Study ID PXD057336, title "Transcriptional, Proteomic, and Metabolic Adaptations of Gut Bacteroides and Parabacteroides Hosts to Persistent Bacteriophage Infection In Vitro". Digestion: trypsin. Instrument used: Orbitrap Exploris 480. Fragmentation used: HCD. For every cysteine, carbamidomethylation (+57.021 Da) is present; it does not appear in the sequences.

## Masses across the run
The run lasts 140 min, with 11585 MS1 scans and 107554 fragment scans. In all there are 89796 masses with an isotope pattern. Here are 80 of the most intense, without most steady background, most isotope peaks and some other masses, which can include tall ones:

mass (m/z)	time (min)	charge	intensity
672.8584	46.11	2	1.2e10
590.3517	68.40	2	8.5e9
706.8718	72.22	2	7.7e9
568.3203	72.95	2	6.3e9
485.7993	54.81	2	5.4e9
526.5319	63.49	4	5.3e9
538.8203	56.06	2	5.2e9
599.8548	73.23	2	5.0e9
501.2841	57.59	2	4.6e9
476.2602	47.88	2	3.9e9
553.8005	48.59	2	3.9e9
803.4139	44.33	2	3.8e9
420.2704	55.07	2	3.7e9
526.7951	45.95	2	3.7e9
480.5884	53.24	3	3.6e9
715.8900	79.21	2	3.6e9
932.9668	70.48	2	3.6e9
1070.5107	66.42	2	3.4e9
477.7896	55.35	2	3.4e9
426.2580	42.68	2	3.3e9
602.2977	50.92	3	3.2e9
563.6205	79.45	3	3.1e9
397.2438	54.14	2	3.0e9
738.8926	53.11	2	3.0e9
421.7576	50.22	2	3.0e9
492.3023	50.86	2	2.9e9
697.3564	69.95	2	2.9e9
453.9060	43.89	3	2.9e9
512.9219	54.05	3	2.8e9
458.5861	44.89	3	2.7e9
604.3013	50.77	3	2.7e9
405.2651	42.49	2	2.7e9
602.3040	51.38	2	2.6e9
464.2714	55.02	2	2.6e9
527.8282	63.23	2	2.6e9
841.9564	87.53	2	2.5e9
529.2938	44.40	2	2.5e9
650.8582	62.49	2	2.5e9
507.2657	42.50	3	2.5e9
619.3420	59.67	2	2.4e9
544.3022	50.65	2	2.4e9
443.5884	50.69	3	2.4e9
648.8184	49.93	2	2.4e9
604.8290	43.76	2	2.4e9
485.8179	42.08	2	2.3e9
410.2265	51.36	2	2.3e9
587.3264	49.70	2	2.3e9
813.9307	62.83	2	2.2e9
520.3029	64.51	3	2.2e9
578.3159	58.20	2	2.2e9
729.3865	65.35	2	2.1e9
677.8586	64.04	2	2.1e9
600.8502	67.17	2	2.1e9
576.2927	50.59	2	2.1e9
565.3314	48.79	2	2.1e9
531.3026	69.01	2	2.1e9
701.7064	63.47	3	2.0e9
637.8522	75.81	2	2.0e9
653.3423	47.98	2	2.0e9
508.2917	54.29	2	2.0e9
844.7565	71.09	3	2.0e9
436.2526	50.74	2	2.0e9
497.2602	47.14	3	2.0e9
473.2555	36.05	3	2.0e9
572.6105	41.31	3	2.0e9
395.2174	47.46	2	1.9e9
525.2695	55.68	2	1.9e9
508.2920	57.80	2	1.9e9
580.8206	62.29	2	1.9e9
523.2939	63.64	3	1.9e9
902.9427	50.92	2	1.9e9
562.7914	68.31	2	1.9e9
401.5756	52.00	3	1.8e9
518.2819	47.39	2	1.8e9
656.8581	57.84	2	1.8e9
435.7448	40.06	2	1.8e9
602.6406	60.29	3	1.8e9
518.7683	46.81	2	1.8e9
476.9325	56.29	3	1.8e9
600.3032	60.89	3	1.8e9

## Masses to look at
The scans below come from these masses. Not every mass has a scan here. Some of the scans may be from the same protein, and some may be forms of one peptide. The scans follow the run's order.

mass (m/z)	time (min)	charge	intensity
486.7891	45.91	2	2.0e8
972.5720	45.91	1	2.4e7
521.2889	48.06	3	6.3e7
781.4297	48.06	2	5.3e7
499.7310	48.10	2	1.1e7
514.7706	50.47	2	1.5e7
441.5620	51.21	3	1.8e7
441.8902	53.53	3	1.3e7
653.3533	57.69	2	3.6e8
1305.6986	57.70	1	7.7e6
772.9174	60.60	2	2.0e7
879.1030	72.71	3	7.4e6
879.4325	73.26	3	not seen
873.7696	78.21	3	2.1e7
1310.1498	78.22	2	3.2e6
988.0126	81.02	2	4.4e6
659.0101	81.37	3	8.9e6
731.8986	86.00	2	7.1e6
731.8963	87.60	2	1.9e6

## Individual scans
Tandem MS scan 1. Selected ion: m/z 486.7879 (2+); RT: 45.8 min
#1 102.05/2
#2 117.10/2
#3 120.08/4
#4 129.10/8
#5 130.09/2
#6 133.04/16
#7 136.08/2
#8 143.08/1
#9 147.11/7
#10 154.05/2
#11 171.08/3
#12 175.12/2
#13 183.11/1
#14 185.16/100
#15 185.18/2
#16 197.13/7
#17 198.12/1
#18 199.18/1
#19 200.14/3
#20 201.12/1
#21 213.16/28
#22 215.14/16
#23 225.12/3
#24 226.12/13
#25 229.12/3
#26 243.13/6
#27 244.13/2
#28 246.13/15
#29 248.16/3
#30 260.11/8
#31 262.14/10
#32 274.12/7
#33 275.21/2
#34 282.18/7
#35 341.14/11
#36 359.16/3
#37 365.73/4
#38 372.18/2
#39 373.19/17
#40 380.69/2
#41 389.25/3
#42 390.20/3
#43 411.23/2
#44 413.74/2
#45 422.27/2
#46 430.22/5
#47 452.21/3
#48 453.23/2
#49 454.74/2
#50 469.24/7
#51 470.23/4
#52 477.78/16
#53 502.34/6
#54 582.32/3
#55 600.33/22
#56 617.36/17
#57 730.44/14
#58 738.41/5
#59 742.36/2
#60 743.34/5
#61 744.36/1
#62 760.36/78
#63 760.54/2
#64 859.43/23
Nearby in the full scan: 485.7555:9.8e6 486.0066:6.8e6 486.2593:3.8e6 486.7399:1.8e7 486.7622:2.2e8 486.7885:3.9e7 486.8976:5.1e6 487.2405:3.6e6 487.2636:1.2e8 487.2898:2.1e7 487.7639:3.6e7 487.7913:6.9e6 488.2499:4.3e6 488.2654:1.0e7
First choice: ELIDLNKK, confident, 99%
Fragment ions: 102.05 -> a1 | 129.10 -> y1-H2O | 130.09 -> y1-NH3 | 147.11 -> y1 | 215.14 -> a2 | 225.12 -> b2-H2O | 243.13 -> b2 | 275.21 -> y2 | 365.73 -> y6 2+ | 389.25 -> y3 | 422.27 -> y7 2+ | 453.23 -> b4-H2O | 477.78 -> precursor-H2O 2+ | 502.34 -> y4 | 600.33 -> y5-NH3 | 617.36 -> y5 | 730.44 -> y6
Likely interfering peptide: IVCIPQDK (2+, m/z 486.76): 213.16 -> b2 | 262.14 -> y2 | 373.19 -> b3 | 390.20 -> y3 | 760.36 -> y6 | 859.43 -> y7

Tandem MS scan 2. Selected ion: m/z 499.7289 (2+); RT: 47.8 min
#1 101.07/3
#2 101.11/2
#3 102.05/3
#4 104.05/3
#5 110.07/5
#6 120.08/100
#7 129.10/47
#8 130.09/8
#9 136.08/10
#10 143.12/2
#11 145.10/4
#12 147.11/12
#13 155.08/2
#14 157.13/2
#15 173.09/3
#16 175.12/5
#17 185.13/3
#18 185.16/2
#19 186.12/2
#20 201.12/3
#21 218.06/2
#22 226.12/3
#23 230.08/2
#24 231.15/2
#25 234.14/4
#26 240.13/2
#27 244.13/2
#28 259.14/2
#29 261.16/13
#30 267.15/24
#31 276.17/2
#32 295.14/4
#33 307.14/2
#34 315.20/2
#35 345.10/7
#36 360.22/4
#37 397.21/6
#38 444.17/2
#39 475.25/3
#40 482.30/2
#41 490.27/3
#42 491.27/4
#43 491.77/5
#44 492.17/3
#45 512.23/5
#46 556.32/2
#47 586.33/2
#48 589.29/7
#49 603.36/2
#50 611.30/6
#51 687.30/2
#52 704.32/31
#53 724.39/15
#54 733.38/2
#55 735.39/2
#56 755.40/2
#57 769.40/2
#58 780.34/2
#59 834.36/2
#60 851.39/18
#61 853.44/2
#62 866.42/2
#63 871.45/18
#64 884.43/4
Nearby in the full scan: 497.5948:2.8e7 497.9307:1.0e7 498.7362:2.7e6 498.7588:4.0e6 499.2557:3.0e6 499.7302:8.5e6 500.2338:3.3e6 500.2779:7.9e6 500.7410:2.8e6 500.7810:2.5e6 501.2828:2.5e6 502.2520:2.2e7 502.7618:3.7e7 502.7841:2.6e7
First choice: FFDNDVNK, fairly confident, 90%
Fragment ions: 101.11 -> imm K | 120.08 -> imm F | 129.10 -> y1-H2O | 130.09 -> y1-NH3 | 147.11 -> y1 | 230.08 -> internal DN | 244.13 -> y2-NH3 | 261.16 -> y2 | 267.15 -> a2 | 295.14 -> b2 | 345.10 -> internal DND | 360.22 -> y3 | 444.17 -> internal DNDV | 475.25 -> y4 | 492.17 -> internal FDND | 589.29 -> y5 | 687.30 -> y6-NH3 | 704.32 -> y6 | 834.36 -> y7-NH3 | 851.39 -> y7
Likely interfering peptide: KFLVDYSK (2+, m/z 500.28): 234.14 -> y2 | 276.17 -> b2 | 397.21 -> y3 | 512.23 -> y4 | 611.30 -> y5 | 724.39 -> y6 | 853.44 -> b7 | 871.45 -> y7

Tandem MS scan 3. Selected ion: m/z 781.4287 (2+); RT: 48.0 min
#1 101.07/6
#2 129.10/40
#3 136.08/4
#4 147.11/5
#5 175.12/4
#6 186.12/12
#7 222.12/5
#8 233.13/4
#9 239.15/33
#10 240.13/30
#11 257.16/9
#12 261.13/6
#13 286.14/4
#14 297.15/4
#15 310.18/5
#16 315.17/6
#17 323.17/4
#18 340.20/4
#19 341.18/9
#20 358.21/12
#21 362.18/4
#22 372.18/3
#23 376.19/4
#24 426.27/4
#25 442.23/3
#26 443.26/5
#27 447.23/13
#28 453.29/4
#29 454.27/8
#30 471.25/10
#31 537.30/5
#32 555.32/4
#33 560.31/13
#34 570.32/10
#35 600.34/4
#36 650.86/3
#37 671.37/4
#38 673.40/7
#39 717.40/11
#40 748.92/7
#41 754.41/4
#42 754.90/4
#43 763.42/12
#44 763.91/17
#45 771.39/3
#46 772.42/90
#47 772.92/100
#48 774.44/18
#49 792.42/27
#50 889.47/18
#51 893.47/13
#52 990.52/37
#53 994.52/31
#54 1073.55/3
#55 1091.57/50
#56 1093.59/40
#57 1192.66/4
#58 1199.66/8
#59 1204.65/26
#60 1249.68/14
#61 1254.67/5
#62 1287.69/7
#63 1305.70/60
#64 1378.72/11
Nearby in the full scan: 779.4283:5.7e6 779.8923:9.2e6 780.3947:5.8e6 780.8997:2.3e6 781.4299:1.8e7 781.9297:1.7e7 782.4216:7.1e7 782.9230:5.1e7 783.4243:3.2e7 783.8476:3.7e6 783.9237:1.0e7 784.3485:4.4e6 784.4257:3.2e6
First choice: QKTLTTDTIIANSR, confident, 99%
Fragment ions: 101.07 -> a1 | 175.12 -> y1 | 239.15 -> b2-H2O | 240.13 -> b2-NH3 | 257.16 -> b2 | 340.20 -> b3-H2O | 341.18 -> b3-NH3 | 358.21 -> b3 | 376.19 -> y3 | 447.23 -> y4 | 454.27 -> b4-NH3 | 555.32 -> b5-NH3 | 560.31 -> y5 | 650.86 -> b12 2+ | 717.40 -> y13 2+ | 771.39 -> b7-NH3 | 772.42 -> precursor-H2O 2+ | 772.92 -> precursor-NH3 2+ | 774.44 -> y7 | 889.47 -> b8 | 990.52 -> y9 | 1073.55 -> y10-H2O | 1091.57 -> y10 | 1204.65 -> y11 | 1287.69 -> y12-H2O | 1305.70 -> y12
Likely interfering peptide: GKEGVVTTPSGLQYK (2+, m/z 782.42): 147.11 -> y1 | 186.12 -> b2 | 310.18 -> y2 | 315.17 -> b3 | 570.32 -> b6 | 671.37 -> b7 | 792.42 -> y7 | 893.47 -> y8 | 994.52 -> y9 | 1093.59 -> y10 | 1192.66 -> y11 | 1249.68 -> y12 | 1254.67 -> b13 | 1378.72 -> y13

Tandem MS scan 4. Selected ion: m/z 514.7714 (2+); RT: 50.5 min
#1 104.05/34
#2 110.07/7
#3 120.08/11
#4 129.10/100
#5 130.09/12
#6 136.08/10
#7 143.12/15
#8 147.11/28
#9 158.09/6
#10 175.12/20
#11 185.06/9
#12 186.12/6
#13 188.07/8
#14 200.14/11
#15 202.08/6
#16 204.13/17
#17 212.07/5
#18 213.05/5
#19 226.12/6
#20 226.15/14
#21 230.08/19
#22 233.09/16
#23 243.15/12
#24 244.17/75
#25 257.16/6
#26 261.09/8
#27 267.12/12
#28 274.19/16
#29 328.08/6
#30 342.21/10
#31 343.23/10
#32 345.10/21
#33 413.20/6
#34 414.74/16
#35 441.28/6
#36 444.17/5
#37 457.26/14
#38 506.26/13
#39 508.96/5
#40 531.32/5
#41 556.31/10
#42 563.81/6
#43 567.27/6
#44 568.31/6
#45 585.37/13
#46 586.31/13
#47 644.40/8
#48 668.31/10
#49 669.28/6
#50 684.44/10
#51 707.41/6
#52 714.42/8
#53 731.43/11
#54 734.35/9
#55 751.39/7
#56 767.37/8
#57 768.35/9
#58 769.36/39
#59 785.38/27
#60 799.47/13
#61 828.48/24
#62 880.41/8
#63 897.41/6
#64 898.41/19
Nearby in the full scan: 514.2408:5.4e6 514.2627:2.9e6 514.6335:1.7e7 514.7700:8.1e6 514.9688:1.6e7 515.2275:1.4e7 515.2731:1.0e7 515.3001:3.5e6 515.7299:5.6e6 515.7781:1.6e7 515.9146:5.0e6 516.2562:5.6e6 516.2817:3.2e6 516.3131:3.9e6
First choice: DNDVNKVPK, confident, 99%
Fragment ions: 129.10 -> y1-H2O | 130.09 -> y1-NH3 | 147.11 -> y1 | 202.08 -> a2 | 212.07 -> b2-H2O | 213.05 -> b2-NH3 | 226.15 -> y2-H2O | 230.08 -> b2 | 244.17 -> y2 | 328.08 -> b3-NH3 | 342.21 -> internal VNK | 343.23 -> y3 | 345.10 -> b3 | 441.28 -> internal VNKV | 444.17 -> b4 | 457.26 -> y8 2+ | 506.26 -> precursor-NH3 2+ | 585.37 -> y5 | 669.28 -> b6-NH3 | 684.44 -> y6 | 767.37 -> b7-H2O | 768.35 -> b7-NH3 | 785.38 -> b7 | 799.47 -> y7

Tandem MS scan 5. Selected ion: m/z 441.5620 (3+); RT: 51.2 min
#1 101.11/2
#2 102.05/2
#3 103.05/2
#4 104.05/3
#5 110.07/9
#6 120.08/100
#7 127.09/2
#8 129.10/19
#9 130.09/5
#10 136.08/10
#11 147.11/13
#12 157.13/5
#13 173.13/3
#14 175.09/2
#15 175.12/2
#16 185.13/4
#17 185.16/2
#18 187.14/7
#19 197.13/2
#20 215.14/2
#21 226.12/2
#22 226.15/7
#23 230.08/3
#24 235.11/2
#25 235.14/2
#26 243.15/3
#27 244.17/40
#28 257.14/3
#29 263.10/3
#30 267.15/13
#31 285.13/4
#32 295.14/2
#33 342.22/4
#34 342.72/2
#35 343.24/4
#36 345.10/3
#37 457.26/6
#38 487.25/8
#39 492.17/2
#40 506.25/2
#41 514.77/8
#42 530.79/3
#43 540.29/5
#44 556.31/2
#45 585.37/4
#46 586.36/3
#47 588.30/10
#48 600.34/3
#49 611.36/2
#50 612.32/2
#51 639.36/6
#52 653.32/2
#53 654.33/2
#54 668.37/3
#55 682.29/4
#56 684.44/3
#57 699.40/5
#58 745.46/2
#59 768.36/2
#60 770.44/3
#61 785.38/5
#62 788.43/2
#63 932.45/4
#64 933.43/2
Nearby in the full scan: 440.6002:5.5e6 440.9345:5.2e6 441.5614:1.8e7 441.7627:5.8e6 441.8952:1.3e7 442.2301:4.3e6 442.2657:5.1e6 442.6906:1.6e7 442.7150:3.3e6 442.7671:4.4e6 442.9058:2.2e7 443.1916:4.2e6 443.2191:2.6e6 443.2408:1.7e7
Relative to scan 4, this peptide measures about 294.14 Da heavier. The peaks in common include that scan's y1, y2, y3, y5, y6 and y8 2+.
First choice: FFDNDVNKVPK, confident, 99%
Fragment ions: 101.11 -> imm K | 120.08 -> imm F | 129.10 -> y1-H2O | 130.09 -> y1-NH3 | 147.11 -> y1 | 197.13 -> internal VP | 226.15 -> y2-H2O | 230.08 -> internal DN | 235.11 -> internal FD-CO | 243.15 -> internal NK | 244.17 -> y2 | 263.10 -> internal FD | 267.15 -> a2 | 295.14 -> b2 | 342.22 -> internal VNK | 342.72 -> y6 2+ | 343.24 -> y3 | 345.10 -> internal DND | 457.26 -> y8 2+ | 492.17 -> internal FDND | 506.25 -> y9-NH3 2+ | 514.77 -> y9 2+ | 585.37 -> y5 | 588.30 -> y10 2+ | 684.44 -> y6

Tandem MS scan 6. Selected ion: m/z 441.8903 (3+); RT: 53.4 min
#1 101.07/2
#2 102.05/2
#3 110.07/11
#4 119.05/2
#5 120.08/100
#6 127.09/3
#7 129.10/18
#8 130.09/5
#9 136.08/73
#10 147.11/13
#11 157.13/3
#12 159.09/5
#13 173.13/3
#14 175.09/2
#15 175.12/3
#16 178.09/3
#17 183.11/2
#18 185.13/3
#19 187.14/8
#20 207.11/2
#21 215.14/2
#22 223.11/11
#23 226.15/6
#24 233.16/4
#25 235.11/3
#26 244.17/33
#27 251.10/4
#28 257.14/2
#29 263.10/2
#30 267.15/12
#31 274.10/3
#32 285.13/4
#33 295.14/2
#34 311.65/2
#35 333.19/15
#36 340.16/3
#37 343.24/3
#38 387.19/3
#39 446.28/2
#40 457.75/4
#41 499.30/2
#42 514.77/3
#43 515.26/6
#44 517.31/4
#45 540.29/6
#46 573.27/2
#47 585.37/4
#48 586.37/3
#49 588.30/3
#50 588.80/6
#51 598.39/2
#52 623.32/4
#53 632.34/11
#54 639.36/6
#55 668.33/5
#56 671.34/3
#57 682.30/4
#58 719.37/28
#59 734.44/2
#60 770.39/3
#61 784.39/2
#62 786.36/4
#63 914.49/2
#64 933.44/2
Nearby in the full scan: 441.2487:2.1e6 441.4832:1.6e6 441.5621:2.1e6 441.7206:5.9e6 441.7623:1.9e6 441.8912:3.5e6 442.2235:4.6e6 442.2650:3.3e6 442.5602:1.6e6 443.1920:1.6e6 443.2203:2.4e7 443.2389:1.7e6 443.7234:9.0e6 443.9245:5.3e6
Compared with scan 5, this peptide measures about 0.98 Da heavier. Shared peaks include scan 5's b2, y1, y2, y3 and y5. Shifted by that mass, divided by the ion's charge: that scan's y8 2+ to 457.75, y9 2+ to 515.26, y10 2+ to 588.80.
First choice: FFDN[+0.9840]DVNKVPK, fairly confident, 90% or FFDNDVN[+0.9840]KVPK, doubtful, 5%
Same sequence; the site is what is uncertain.
Fragment ions (top candidate): 120.08 -> imm F | 129.10 -> y1-H2O | 130.09 -> y1-NH3 | 147.11 -> y1 | 226.15 -> y2-H2O | 244.17 -> y2 | 267.15 -> a2 | 295.14 -> b2 | 343.24 -> y3 | 457.75 -> y8 2+ | 515.26 -> y9 2+ | 585.37 -> y5 | 588.80 -> y10 2+ | 914.49 -> y8

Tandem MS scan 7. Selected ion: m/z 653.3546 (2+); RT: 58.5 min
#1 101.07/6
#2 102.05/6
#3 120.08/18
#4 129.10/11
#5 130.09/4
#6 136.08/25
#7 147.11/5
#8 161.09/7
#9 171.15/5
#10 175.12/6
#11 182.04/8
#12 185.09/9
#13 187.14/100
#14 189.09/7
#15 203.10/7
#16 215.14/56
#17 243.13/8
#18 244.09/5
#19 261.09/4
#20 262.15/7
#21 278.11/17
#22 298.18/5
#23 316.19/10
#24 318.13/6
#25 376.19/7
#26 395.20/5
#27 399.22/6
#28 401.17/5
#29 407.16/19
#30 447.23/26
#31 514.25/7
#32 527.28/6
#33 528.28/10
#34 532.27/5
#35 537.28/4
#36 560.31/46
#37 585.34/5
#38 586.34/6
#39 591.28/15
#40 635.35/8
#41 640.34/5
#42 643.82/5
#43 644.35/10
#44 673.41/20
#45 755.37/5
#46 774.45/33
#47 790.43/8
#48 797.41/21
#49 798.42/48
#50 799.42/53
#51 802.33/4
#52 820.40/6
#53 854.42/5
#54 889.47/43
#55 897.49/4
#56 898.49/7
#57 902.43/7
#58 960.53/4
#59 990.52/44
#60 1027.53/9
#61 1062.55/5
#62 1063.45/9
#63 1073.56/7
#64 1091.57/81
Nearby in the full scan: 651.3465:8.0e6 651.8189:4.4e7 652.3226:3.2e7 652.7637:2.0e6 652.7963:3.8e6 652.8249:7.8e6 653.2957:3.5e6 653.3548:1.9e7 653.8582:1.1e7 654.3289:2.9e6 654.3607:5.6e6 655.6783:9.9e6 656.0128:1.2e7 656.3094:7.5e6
Compared with scan 3, this peptide measures about 256.15 Da lighter. Shared peaks include that scan's y1, y3, y4, y5, y7, y9 and y10.
First choice: TLTTDTIIANSR, confident, 99%
Fragment ions: 175.12 -> y1 | 185.09 -> internal TT-H2O | 187.14 -> a2 | 203.10 -> internal TT | 215.14 -> b2 | 262.15 -> y2 | 298.18 -> b3-H2O | 316.19 -> b3 | 318.13 -> internal TTD | 376.19 -> y3 | 399.22 -> b4-H2O | 447.23 -> y4 | 514.25 -> b5-H2O | 537.28 -> y10-H2O 2+ | 560.31 -> y5 | 644.35 -> precursor-H2O 2+ | 673.41 -> y6 | 774.45 -> y7 | 889.47 -> y8 | 990.52 -> y9 | 1027.53 -> b10-NH3 | 1073.56 -> y10-H2O | 1091.57 -> y10

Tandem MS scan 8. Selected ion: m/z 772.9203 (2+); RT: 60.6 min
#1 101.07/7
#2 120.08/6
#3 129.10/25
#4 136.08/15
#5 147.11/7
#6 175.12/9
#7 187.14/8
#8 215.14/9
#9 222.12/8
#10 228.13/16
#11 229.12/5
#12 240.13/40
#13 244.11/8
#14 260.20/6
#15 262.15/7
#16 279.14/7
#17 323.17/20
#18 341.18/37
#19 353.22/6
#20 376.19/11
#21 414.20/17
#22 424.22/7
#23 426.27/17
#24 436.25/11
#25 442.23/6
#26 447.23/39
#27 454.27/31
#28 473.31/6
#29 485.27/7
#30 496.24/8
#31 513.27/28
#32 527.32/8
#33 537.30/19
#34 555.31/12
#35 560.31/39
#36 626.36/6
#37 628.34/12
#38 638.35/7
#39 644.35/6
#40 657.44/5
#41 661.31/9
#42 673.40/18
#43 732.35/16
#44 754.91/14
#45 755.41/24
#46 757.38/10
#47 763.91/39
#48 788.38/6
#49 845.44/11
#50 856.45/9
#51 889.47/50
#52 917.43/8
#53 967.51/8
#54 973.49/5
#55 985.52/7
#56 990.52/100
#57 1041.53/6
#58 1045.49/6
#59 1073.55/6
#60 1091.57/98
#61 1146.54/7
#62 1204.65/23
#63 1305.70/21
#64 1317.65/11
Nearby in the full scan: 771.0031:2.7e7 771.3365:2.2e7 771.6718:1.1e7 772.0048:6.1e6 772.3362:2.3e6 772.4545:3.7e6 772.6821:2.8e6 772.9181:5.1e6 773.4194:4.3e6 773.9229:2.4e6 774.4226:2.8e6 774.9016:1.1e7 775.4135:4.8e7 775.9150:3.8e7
Compared with scan 3, the neutral mass is about 17.02 Da lighter. Recurring here: scan 3's y1, y3, y4, y5, y9, y10, y11 and y12. Shifted by that mass: that scan's b3 to 341.18.
First choice: [-17.0265]-QKTLTTDTIIANSR, confident, 99%
Fragment ions: 101.07 -> imm Q | 175.12 -> y1 | 187.14 -> internal TL-CO | 215.14 -> internal TL | 222.12 -> b2-H2O | 240.13 -> b2 | 262.15 -> y2 | 323.17 -> b3-H2O | 341.18 -> b3 | 376.19 -> y3 | 426.27 -> a4 | 436.25 -> b4-H2O | 447.23 -> y4 | 454.27 -> b4 | 537.30 -> b5-H2O | 555.31 -> b5 | 560.31 -> y5 | 638.35 -> b6-H2O | 673.40 -> y6 | 763.91 -> precursor-H2O 2+ | 889.47 -> y8 | 967.51 -> b9-H2O | 973.49 -> y9-NH3 | 985.52 -> b9 | 990.52 -> y9 | 1073.55 -> y10-H2O | 1091.57 -> y10 | 1204.65 -> y11 | 1305.70 -> y12

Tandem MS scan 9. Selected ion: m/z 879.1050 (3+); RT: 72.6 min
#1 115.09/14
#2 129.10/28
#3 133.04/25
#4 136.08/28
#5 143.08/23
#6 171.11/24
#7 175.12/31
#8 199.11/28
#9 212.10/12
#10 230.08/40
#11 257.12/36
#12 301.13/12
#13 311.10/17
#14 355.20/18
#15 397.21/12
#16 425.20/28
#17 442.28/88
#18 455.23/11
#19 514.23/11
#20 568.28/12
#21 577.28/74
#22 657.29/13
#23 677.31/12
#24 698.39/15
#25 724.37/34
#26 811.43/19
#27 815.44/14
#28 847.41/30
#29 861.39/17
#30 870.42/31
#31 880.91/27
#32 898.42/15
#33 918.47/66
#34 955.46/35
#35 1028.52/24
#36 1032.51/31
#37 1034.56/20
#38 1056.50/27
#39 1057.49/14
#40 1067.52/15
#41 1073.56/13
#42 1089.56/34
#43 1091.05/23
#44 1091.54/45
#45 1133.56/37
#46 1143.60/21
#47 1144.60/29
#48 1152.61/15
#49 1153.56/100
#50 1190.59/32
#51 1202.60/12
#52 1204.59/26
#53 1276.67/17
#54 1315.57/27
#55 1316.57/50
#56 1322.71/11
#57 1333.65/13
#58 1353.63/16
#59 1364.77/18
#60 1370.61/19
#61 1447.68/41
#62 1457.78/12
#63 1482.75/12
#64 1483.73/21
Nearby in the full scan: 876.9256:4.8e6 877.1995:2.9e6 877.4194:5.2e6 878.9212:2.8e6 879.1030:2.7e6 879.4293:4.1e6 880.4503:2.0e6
First choice: AANPTPEKPFVLGCPTGSSPLGM[+15.9949]YK, confident, 99%
Fragment ions: 115.09 -> a2 | 129.10 -> y1-H2O | 133.04 -> imm C(cam) | 136.08 -> imm Y | 143.08 -> b2 | 257.12 -> b3 | 355.20 -> internal PEK | 425.20 -> internal PTPE | 455.23 -> b5 | 514.23 -> y4 | 577.28 -> y11 2+ | 657.29 -> y12 2+ | 698.39 -> internal PEKPFV | 724.37 -> y6 | 898.42 -> y8 | 955.46 -> y9 | 1056.50 -> y10 | 1089.56 -> y11-CH4SO | 1091.05 -> y20 2+ | 1091.54 -> y20 2+ M+1 | 1152.61 -> b11 | 1153.56 -> y11 | 1322.71 -> b13 | 1370.61 -> y13 | 1482.75 -> b14

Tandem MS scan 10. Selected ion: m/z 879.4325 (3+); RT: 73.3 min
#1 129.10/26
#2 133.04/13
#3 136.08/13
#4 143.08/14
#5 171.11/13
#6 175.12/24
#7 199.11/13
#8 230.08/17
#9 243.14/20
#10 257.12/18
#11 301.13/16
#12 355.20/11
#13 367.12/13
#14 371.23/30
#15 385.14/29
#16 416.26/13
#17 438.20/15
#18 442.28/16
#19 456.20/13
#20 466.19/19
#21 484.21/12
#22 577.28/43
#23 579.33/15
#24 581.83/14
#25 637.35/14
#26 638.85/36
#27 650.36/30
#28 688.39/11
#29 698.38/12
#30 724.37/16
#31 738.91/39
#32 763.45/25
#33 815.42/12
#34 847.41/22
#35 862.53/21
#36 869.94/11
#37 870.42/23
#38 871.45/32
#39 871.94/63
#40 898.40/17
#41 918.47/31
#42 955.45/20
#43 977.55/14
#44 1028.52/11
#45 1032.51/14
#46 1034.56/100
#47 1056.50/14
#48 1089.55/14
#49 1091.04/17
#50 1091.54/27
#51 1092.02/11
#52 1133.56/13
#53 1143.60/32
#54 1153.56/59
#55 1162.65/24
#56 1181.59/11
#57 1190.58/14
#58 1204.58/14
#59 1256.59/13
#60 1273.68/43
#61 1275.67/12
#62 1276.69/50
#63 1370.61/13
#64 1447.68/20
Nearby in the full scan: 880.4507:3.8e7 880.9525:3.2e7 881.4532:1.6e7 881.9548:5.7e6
First choice: AANPTPEKPFVLGCPTGSSPLGM[+15.9949]YK picked at isotope +1, leaning, 70% or AAN[+0.9840]PTPEKPFVLGCPTGSSPLGM[+15.9949]YK, doubtful, 15% or anything else, doubtful, 15%
Either deamidation, or the instrument picked a heavier isotope.
Fragment ions (top candidate): 129.10 -> y1-H2O | 133.04 -> imm C(cam) | 136.08 -> imm Y | 143.08 -> b2 | 257.12 -> b3 | 438.20 -> b5-NH3 | 577.28 -> y11 2+ | 724.37 -> y6 | 955.45 -> y9 | 1056.50 -> y10 | 1091.04 -> y20 2+ | 1091.54 -> y20 2+ M+1 | 1153.56 -> y11 | 1181.59 -> y22-NH3 2+ | 1370.61 -> y13

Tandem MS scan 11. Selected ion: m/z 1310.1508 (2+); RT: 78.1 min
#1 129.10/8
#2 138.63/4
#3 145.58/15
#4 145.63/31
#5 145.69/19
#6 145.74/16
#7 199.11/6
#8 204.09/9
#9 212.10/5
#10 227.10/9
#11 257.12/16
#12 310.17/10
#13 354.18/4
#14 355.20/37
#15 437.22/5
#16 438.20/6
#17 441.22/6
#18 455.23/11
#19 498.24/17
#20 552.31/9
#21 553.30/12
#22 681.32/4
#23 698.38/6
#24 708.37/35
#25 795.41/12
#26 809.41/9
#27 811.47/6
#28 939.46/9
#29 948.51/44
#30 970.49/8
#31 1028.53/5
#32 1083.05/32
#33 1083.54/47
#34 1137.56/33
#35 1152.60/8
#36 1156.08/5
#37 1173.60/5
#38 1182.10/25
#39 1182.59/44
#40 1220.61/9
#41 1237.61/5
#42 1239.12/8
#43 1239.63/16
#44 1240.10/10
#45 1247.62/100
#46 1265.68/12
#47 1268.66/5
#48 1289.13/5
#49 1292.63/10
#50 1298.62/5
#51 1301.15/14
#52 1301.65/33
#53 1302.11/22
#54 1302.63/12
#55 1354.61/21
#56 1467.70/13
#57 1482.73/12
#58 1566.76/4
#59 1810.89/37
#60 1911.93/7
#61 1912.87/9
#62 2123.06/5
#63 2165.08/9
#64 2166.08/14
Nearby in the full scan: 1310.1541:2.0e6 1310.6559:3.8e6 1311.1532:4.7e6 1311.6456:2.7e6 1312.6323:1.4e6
Compared with scan 9, the neutral mass is about 16.01 Da lighter. The peaks in common include scan 9's b3, b5, b11 and b14. Shifted by that mass, divided by the ion's charge: scan 9's y6 to 708.37, y9 to 939.46, y11 to 1137.56, y13 to 1354.61, y20 2+ to 1083.05.
First choice: AANPTPEKPFVLGCPTGSSPLGMYK, confident, 99%
Fragment ions: 129.10 -> y1-H2O | 199.11 -> internal PT | 212.10 -> internal NP | 227.10 -> internal PE | 257.12 -> b3 | 310.17 -> y2 | 354.18 -> b4 | 355.20 -> internal PEK | 437.22 -> b5-H2O | 438.20 -> b5-NH3 | 441.22 -> y3 | 455.23 -> b5 | 498.24 -> y4 | 553.30 -> internal PTPEK | 681.32 -> b7 | 698.38 -> internal PEKPFV | 708.37 -> y6 | 795.41 -> y7 | 809.41 -> b8 | 939.46 -> y9 | 1083.05 -> y20 2+ | 1137.56 -> y11 | 1152.60 -> b11 | 1173.60 -> y22-NH3 2+ | 1182.10 -> y22 2+ | 1182.59 -> y22 2+ M+1 | 1239.12 -> y23 2+ | 1239.63 -> y23 2+ M+1 | 1265.68 -> b12 | 1301.15 -> precursor-H2O 2+ | 1301.65 -> precursor-NH3 2+ | 1354.61 -> y13 | 1467.70 -> y14 | 1482.73 -> b14 | 1566.76 -> y15 | 1810.89 -> y17 | 1911.93 -> b19 | 2165.08 -> y20 | 2166.08 -> y20 M+1

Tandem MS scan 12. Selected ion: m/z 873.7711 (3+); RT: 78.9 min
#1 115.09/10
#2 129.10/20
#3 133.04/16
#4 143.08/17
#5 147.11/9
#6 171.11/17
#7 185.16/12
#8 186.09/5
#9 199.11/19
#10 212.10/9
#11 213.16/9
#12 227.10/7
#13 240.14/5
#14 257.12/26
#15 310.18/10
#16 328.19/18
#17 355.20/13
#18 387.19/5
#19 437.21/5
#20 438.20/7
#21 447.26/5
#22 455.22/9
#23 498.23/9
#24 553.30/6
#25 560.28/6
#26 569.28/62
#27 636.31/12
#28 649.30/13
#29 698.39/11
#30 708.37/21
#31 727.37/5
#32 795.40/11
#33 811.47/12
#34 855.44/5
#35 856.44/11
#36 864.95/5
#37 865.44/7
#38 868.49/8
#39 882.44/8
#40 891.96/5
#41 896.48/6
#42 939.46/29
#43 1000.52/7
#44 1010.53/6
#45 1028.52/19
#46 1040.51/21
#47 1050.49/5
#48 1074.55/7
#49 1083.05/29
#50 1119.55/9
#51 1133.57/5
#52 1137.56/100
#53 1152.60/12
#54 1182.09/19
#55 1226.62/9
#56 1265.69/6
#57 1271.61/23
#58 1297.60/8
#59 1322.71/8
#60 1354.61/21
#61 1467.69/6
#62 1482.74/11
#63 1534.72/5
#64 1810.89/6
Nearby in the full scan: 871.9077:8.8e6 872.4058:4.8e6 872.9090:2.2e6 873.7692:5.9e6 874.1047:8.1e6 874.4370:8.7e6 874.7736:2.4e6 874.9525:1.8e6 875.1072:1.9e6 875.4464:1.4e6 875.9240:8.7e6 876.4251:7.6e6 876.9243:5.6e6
Same neutral mass as scan 11, in a different charge state. The peaks in common include scan 11's y7, y9, y11, y13, y14, y17, y20 2+ and y22 2+.
First choice: AANPTPEKPFVLGCPTGSSPLGMYK, confident, 99%
Fragment ions: 115.09 -> a2 | 129.10 -> y1-H2O | 133.04 -> imm C(cam) | 143.08 -> b2 | 147.11 -> y1 | 171.11 -> internal LG | 185.16 -> internal VL-CO | 186.09 -> internal AN | 199.11 -> internal PT | 212.10 -> internal NP | 213.16 -> internal VL | 227.10 -> internal PE | 257.12 -> b3 | 310.18 -> y2 | 355.20 -> internal PEK | 437.21 -> b5-H2O | 438.20 -> b5-NH3 | 455.22 -> b5 | 498.23 -> y4 | 553.30 -> internal PTPEK | 560.28 -> y11-H2O 2+ | 569.28 -> y11 2+ | 649.30 -> y12 2+ | 698.39 -> internal PEKPFV | 708.37 -> y6 | 795.40 -> y7 | 882.44 -> y8 | 939.46 -> y9 | 1040.51 -> y10 | 1083.05 -> y20 2+ | 1119.55 -> y11-H2O | 1133.57 -> y21 2+ | 1137.56 -> y11 | 1152.60 -> b11 | 1182.09 -> y22 2+ | 1265.69 -> b12 | 1297.60 -> y12 | 1322.71 -> b13 | 1354.61 -> y13 | 1467.69 -> y14 | 1482.74 -> b14 | 1810.89 -> y17

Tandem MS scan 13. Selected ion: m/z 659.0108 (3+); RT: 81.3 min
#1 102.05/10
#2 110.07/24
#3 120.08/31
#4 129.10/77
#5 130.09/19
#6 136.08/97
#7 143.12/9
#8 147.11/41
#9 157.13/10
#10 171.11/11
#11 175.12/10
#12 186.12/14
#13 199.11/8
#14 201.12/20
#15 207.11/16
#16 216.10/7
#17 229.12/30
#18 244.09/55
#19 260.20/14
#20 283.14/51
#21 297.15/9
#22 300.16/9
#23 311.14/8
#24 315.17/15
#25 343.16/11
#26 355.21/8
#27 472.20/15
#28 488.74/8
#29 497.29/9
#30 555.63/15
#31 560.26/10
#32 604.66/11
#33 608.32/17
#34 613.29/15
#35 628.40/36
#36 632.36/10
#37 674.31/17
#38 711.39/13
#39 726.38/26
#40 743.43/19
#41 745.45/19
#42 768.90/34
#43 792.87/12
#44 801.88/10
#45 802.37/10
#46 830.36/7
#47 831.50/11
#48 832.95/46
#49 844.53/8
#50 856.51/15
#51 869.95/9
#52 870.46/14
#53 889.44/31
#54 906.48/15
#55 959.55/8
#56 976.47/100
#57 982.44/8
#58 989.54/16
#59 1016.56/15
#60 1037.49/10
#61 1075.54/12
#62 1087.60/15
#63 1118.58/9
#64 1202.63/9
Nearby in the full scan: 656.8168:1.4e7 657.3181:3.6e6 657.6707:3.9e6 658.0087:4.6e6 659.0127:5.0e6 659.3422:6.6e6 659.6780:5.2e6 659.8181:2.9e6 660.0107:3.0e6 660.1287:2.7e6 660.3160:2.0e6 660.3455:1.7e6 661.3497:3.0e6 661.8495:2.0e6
First choice: YFKDIEADHLDPASLLK, confident, 99%
Fragment ions: 102.05 -> imm E | 110.07 -> imm H | 120.08 -> imm F | 129.10 -> y1-H2O | 130.09 -> y1-NH3 | 136.08 -> imm Y | 147.11 -> y1 | 201.12 -> internal SL | 260.20 -> y2 | 283.14 -> a2 | 311.14 -> b2 | 497.29 -> y9 2+ | 555.63 -> y15 3+ | 560.26 -> b9 2+ | 604.66 -> y16 3+ | 628.40 -> y6 | 674.31 -> b11 2+ | 711.39 -> y13 2+ | 743.43 -> y7 | 768.90 -> y14 2+ | 792.87 -> b14-H2O 2+ | 801.88 -> b14 2+ | 832.95 -> y15 2+ | 856.51 -> y8 | 906.48 -> y16 2+ | 982.44 -> b8
Likely interfering peptide: LDAGDVIEVVGTK (2+, m/z 658.36): 229.12 -> b2 | 300.16 -> b3 | 472.20 -> b5 | 632.36 -> y6 | 745.45 -> y7 | 1016.56 -> y10 | 1087.60 -> y11 | 1202.63 -> y12

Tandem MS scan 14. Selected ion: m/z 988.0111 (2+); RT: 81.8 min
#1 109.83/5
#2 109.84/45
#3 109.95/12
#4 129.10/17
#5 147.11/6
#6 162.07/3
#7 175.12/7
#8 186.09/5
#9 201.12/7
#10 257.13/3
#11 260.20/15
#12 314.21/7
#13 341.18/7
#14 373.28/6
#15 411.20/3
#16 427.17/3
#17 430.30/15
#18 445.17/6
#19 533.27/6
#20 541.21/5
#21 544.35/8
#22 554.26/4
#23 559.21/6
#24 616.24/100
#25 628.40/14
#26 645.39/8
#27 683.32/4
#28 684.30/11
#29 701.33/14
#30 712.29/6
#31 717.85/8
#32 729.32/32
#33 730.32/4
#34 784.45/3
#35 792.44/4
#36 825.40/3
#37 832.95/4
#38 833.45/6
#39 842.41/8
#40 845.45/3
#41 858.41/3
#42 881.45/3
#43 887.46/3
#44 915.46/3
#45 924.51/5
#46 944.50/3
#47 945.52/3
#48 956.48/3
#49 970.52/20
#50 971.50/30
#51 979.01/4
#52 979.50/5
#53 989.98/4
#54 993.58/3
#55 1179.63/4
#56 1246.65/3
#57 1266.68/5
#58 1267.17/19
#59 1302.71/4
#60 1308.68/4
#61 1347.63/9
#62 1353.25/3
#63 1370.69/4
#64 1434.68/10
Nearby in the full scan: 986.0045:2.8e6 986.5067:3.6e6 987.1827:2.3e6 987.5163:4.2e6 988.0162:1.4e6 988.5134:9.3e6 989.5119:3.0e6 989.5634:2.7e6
The same neutral mass as scan 13, at another charge. The peaks in common include that scan's y1, y2, y6 and y15 2+.
First choice: YFKDIEADHLDPASLLK, fairly confident, 90%
Fragment ions: 129.10 -> y1-H2O | 147.11 -> y1 | 260.20 -> y2 | 373.28 -> y3 | 554.26 -> b4 | 628.40 -> y6 | 832.95 -> y15 2+ | 833.45 -> y15 2+ M+1 | 858.41 -> b15 2+ | 979.01 -> precursor-H2O 2+ | 979.50 -> precursor-NH3 2+ | 993.58 -> y9 | 1179.63 -> y11 | 1308.68 -> y12 | 1347.63 -> b11

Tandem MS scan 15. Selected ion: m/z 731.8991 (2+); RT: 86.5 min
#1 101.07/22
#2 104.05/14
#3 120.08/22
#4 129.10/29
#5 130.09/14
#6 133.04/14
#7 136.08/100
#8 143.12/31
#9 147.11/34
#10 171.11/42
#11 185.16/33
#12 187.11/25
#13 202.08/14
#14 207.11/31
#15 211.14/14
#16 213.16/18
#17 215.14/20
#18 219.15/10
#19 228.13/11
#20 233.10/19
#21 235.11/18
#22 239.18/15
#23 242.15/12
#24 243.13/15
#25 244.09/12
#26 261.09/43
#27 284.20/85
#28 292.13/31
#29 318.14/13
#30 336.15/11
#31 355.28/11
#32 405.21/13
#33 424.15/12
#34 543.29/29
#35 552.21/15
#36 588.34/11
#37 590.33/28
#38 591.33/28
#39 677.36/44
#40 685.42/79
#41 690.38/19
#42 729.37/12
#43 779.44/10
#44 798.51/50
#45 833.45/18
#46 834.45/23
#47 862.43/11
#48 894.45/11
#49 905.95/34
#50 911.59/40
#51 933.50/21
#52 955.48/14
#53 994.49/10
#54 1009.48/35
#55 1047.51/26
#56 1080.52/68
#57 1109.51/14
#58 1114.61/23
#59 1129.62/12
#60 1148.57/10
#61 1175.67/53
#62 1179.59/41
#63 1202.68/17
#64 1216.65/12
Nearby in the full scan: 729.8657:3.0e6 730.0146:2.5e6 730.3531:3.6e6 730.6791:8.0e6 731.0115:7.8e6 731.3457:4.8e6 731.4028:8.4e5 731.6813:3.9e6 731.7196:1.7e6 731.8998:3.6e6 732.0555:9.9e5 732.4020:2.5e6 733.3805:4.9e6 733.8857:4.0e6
First choice: GIIVADDAATFELK, fairly confident, 90%
Fragment ions: 120.08 -> imm F | 129.10 -> y1-H2O | 130.09 -> y1-NH3 | 143.12 -> a2 | 147.11 -> y1 | 171.11 -> b2 | 284.20 -> b3 | 690.38 -> y6-H2O | 779.44 -> y7 | 894.45 -> y8 | 1009.48 -> y9 | 1080.52 -> y10 | 1179.59 -> y11

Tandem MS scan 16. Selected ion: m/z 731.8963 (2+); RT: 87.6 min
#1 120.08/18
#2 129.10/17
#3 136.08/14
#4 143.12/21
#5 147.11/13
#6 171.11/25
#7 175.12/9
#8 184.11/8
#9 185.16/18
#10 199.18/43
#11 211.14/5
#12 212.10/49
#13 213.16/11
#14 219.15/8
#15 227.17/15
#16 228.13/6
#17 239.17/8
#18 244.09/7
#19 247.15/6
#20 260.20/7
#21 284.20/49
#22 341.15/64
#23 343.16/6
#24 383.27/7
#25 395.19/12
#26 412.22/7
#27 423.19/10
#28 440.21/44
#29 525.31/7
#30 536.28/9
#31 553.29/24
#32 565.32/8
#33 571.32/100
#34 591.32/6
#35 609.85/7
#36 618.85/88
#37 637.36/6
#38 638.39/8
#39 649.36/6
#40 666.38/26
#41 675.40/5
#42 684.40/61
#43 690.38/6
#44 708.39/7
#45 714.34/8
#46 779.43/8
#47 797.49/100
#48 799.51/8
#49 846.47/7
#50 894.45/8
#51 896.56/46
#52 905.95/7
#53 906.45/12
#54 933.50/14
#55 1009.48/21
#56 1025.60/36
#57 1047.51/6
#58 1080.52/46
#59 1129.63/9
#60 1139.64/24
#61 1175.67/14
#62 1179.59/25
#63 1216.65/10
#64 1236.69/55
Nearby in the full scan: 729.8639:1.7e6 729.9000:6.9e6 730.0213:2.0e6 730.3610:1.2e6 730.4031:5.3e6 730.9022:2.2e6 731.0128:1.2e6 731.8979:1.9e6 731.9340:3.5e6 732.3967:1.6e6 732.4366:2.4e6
The same precursor as scan 15. Recurring here: scan 15's b2, b3, y1, y7, y8, y9, y10 and y11.
First choice: GIIVADDAATFELK, confident, 99%
Fragment ions: 120.08 -> imm F | 129.10 -> y1-H2O | 143.12 -> a2 | 147.11 -> y1 | 171.11 -> b2 | 260.20 -> y2 | 284.20 -> b3 | 383.27 -> b4 | 637.36 -> y5 | 690.38 -> y6-H2O | 708.39 -> y6 | 779.43 -> y7 | 894.45 -> y8 | 1009.48 -> y9 | 1080.52 -> y10 | 1179.59 -> y11
Likely interfering peptide: IIPNEVLLPEVAR (2+, m/z 731.93): 175.12 -> y1 | 227.17 -> b2 | 571.32 -> y5 | 666.38 -> b6 | 684.40 -> y6 | 797.49 -> y7 | 896.56 -> y8 | 1025.60 -> y9 | 1139.64 -> y10 | 1236.69 -> y11

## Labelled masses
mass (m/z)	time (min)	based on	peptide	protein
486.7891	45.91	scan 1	ELIDLNKK	nagB
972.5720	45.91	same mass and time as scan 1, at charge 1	ELIDLNKK	nagB
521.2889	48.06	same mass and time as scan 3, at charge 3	QKTLTTDTIIANSR	nagB
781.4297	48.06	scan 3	QKTLTTDTIIANSR	nagB
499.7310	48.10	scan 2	FFDNDVNK	nagB
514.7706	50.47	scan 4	DNDVNKVPK	nagB
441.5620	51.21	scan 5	FFDNDVNKVPK	nagB
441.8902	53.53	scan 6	FFDN[+0.9840]DVNKVPK (site uncertain)	nagB
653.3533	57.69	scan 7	TLTTDTIIANSR	nagB
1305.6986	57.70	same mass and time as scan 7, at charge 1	TLTTDTIIANSR	nagB
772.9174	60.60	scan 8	[-17.0265]-QKTLTTDTIIANSR	nagB
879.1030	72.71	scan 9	AANPTPEKPFVLGCPTGSSPLGM[+15.9949]YK	nagB
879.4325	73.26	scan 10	AANPTPEKPFVLGCPTGSSPLGM[+15.9949]YK picked at isotope +1 (uncertain)	nagB
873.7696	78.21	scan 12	AANPTPEKPFVLGCPTGSSPLGMYK	nagB
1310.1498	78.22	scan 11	AANPTPEKPFVLGCPTGSSPLGMYK	nagB
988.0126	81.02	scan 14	YFKDIEADHLDPASLLK	nagB
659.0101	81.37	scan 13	YFKDIEADHLDPASLLK	nagB
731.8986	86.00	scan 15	GIIVADDAATFELK	nagB
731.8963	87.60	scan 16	GIIVADDAATFELK	nagB

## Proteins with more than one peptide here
- Scans 1, 2, 3, 4, 5, 6, 7, 8, 9, 10, 11, 12, 13, 14, 15 and 16: 9 peptides of Glucosamine-6-phosphate deaminase (nagB, A0A412XXS9, Bacteroides intestinalis). These scans cover residues 26-58, 159-183, 235-248 and 254-270 of its 270 residues.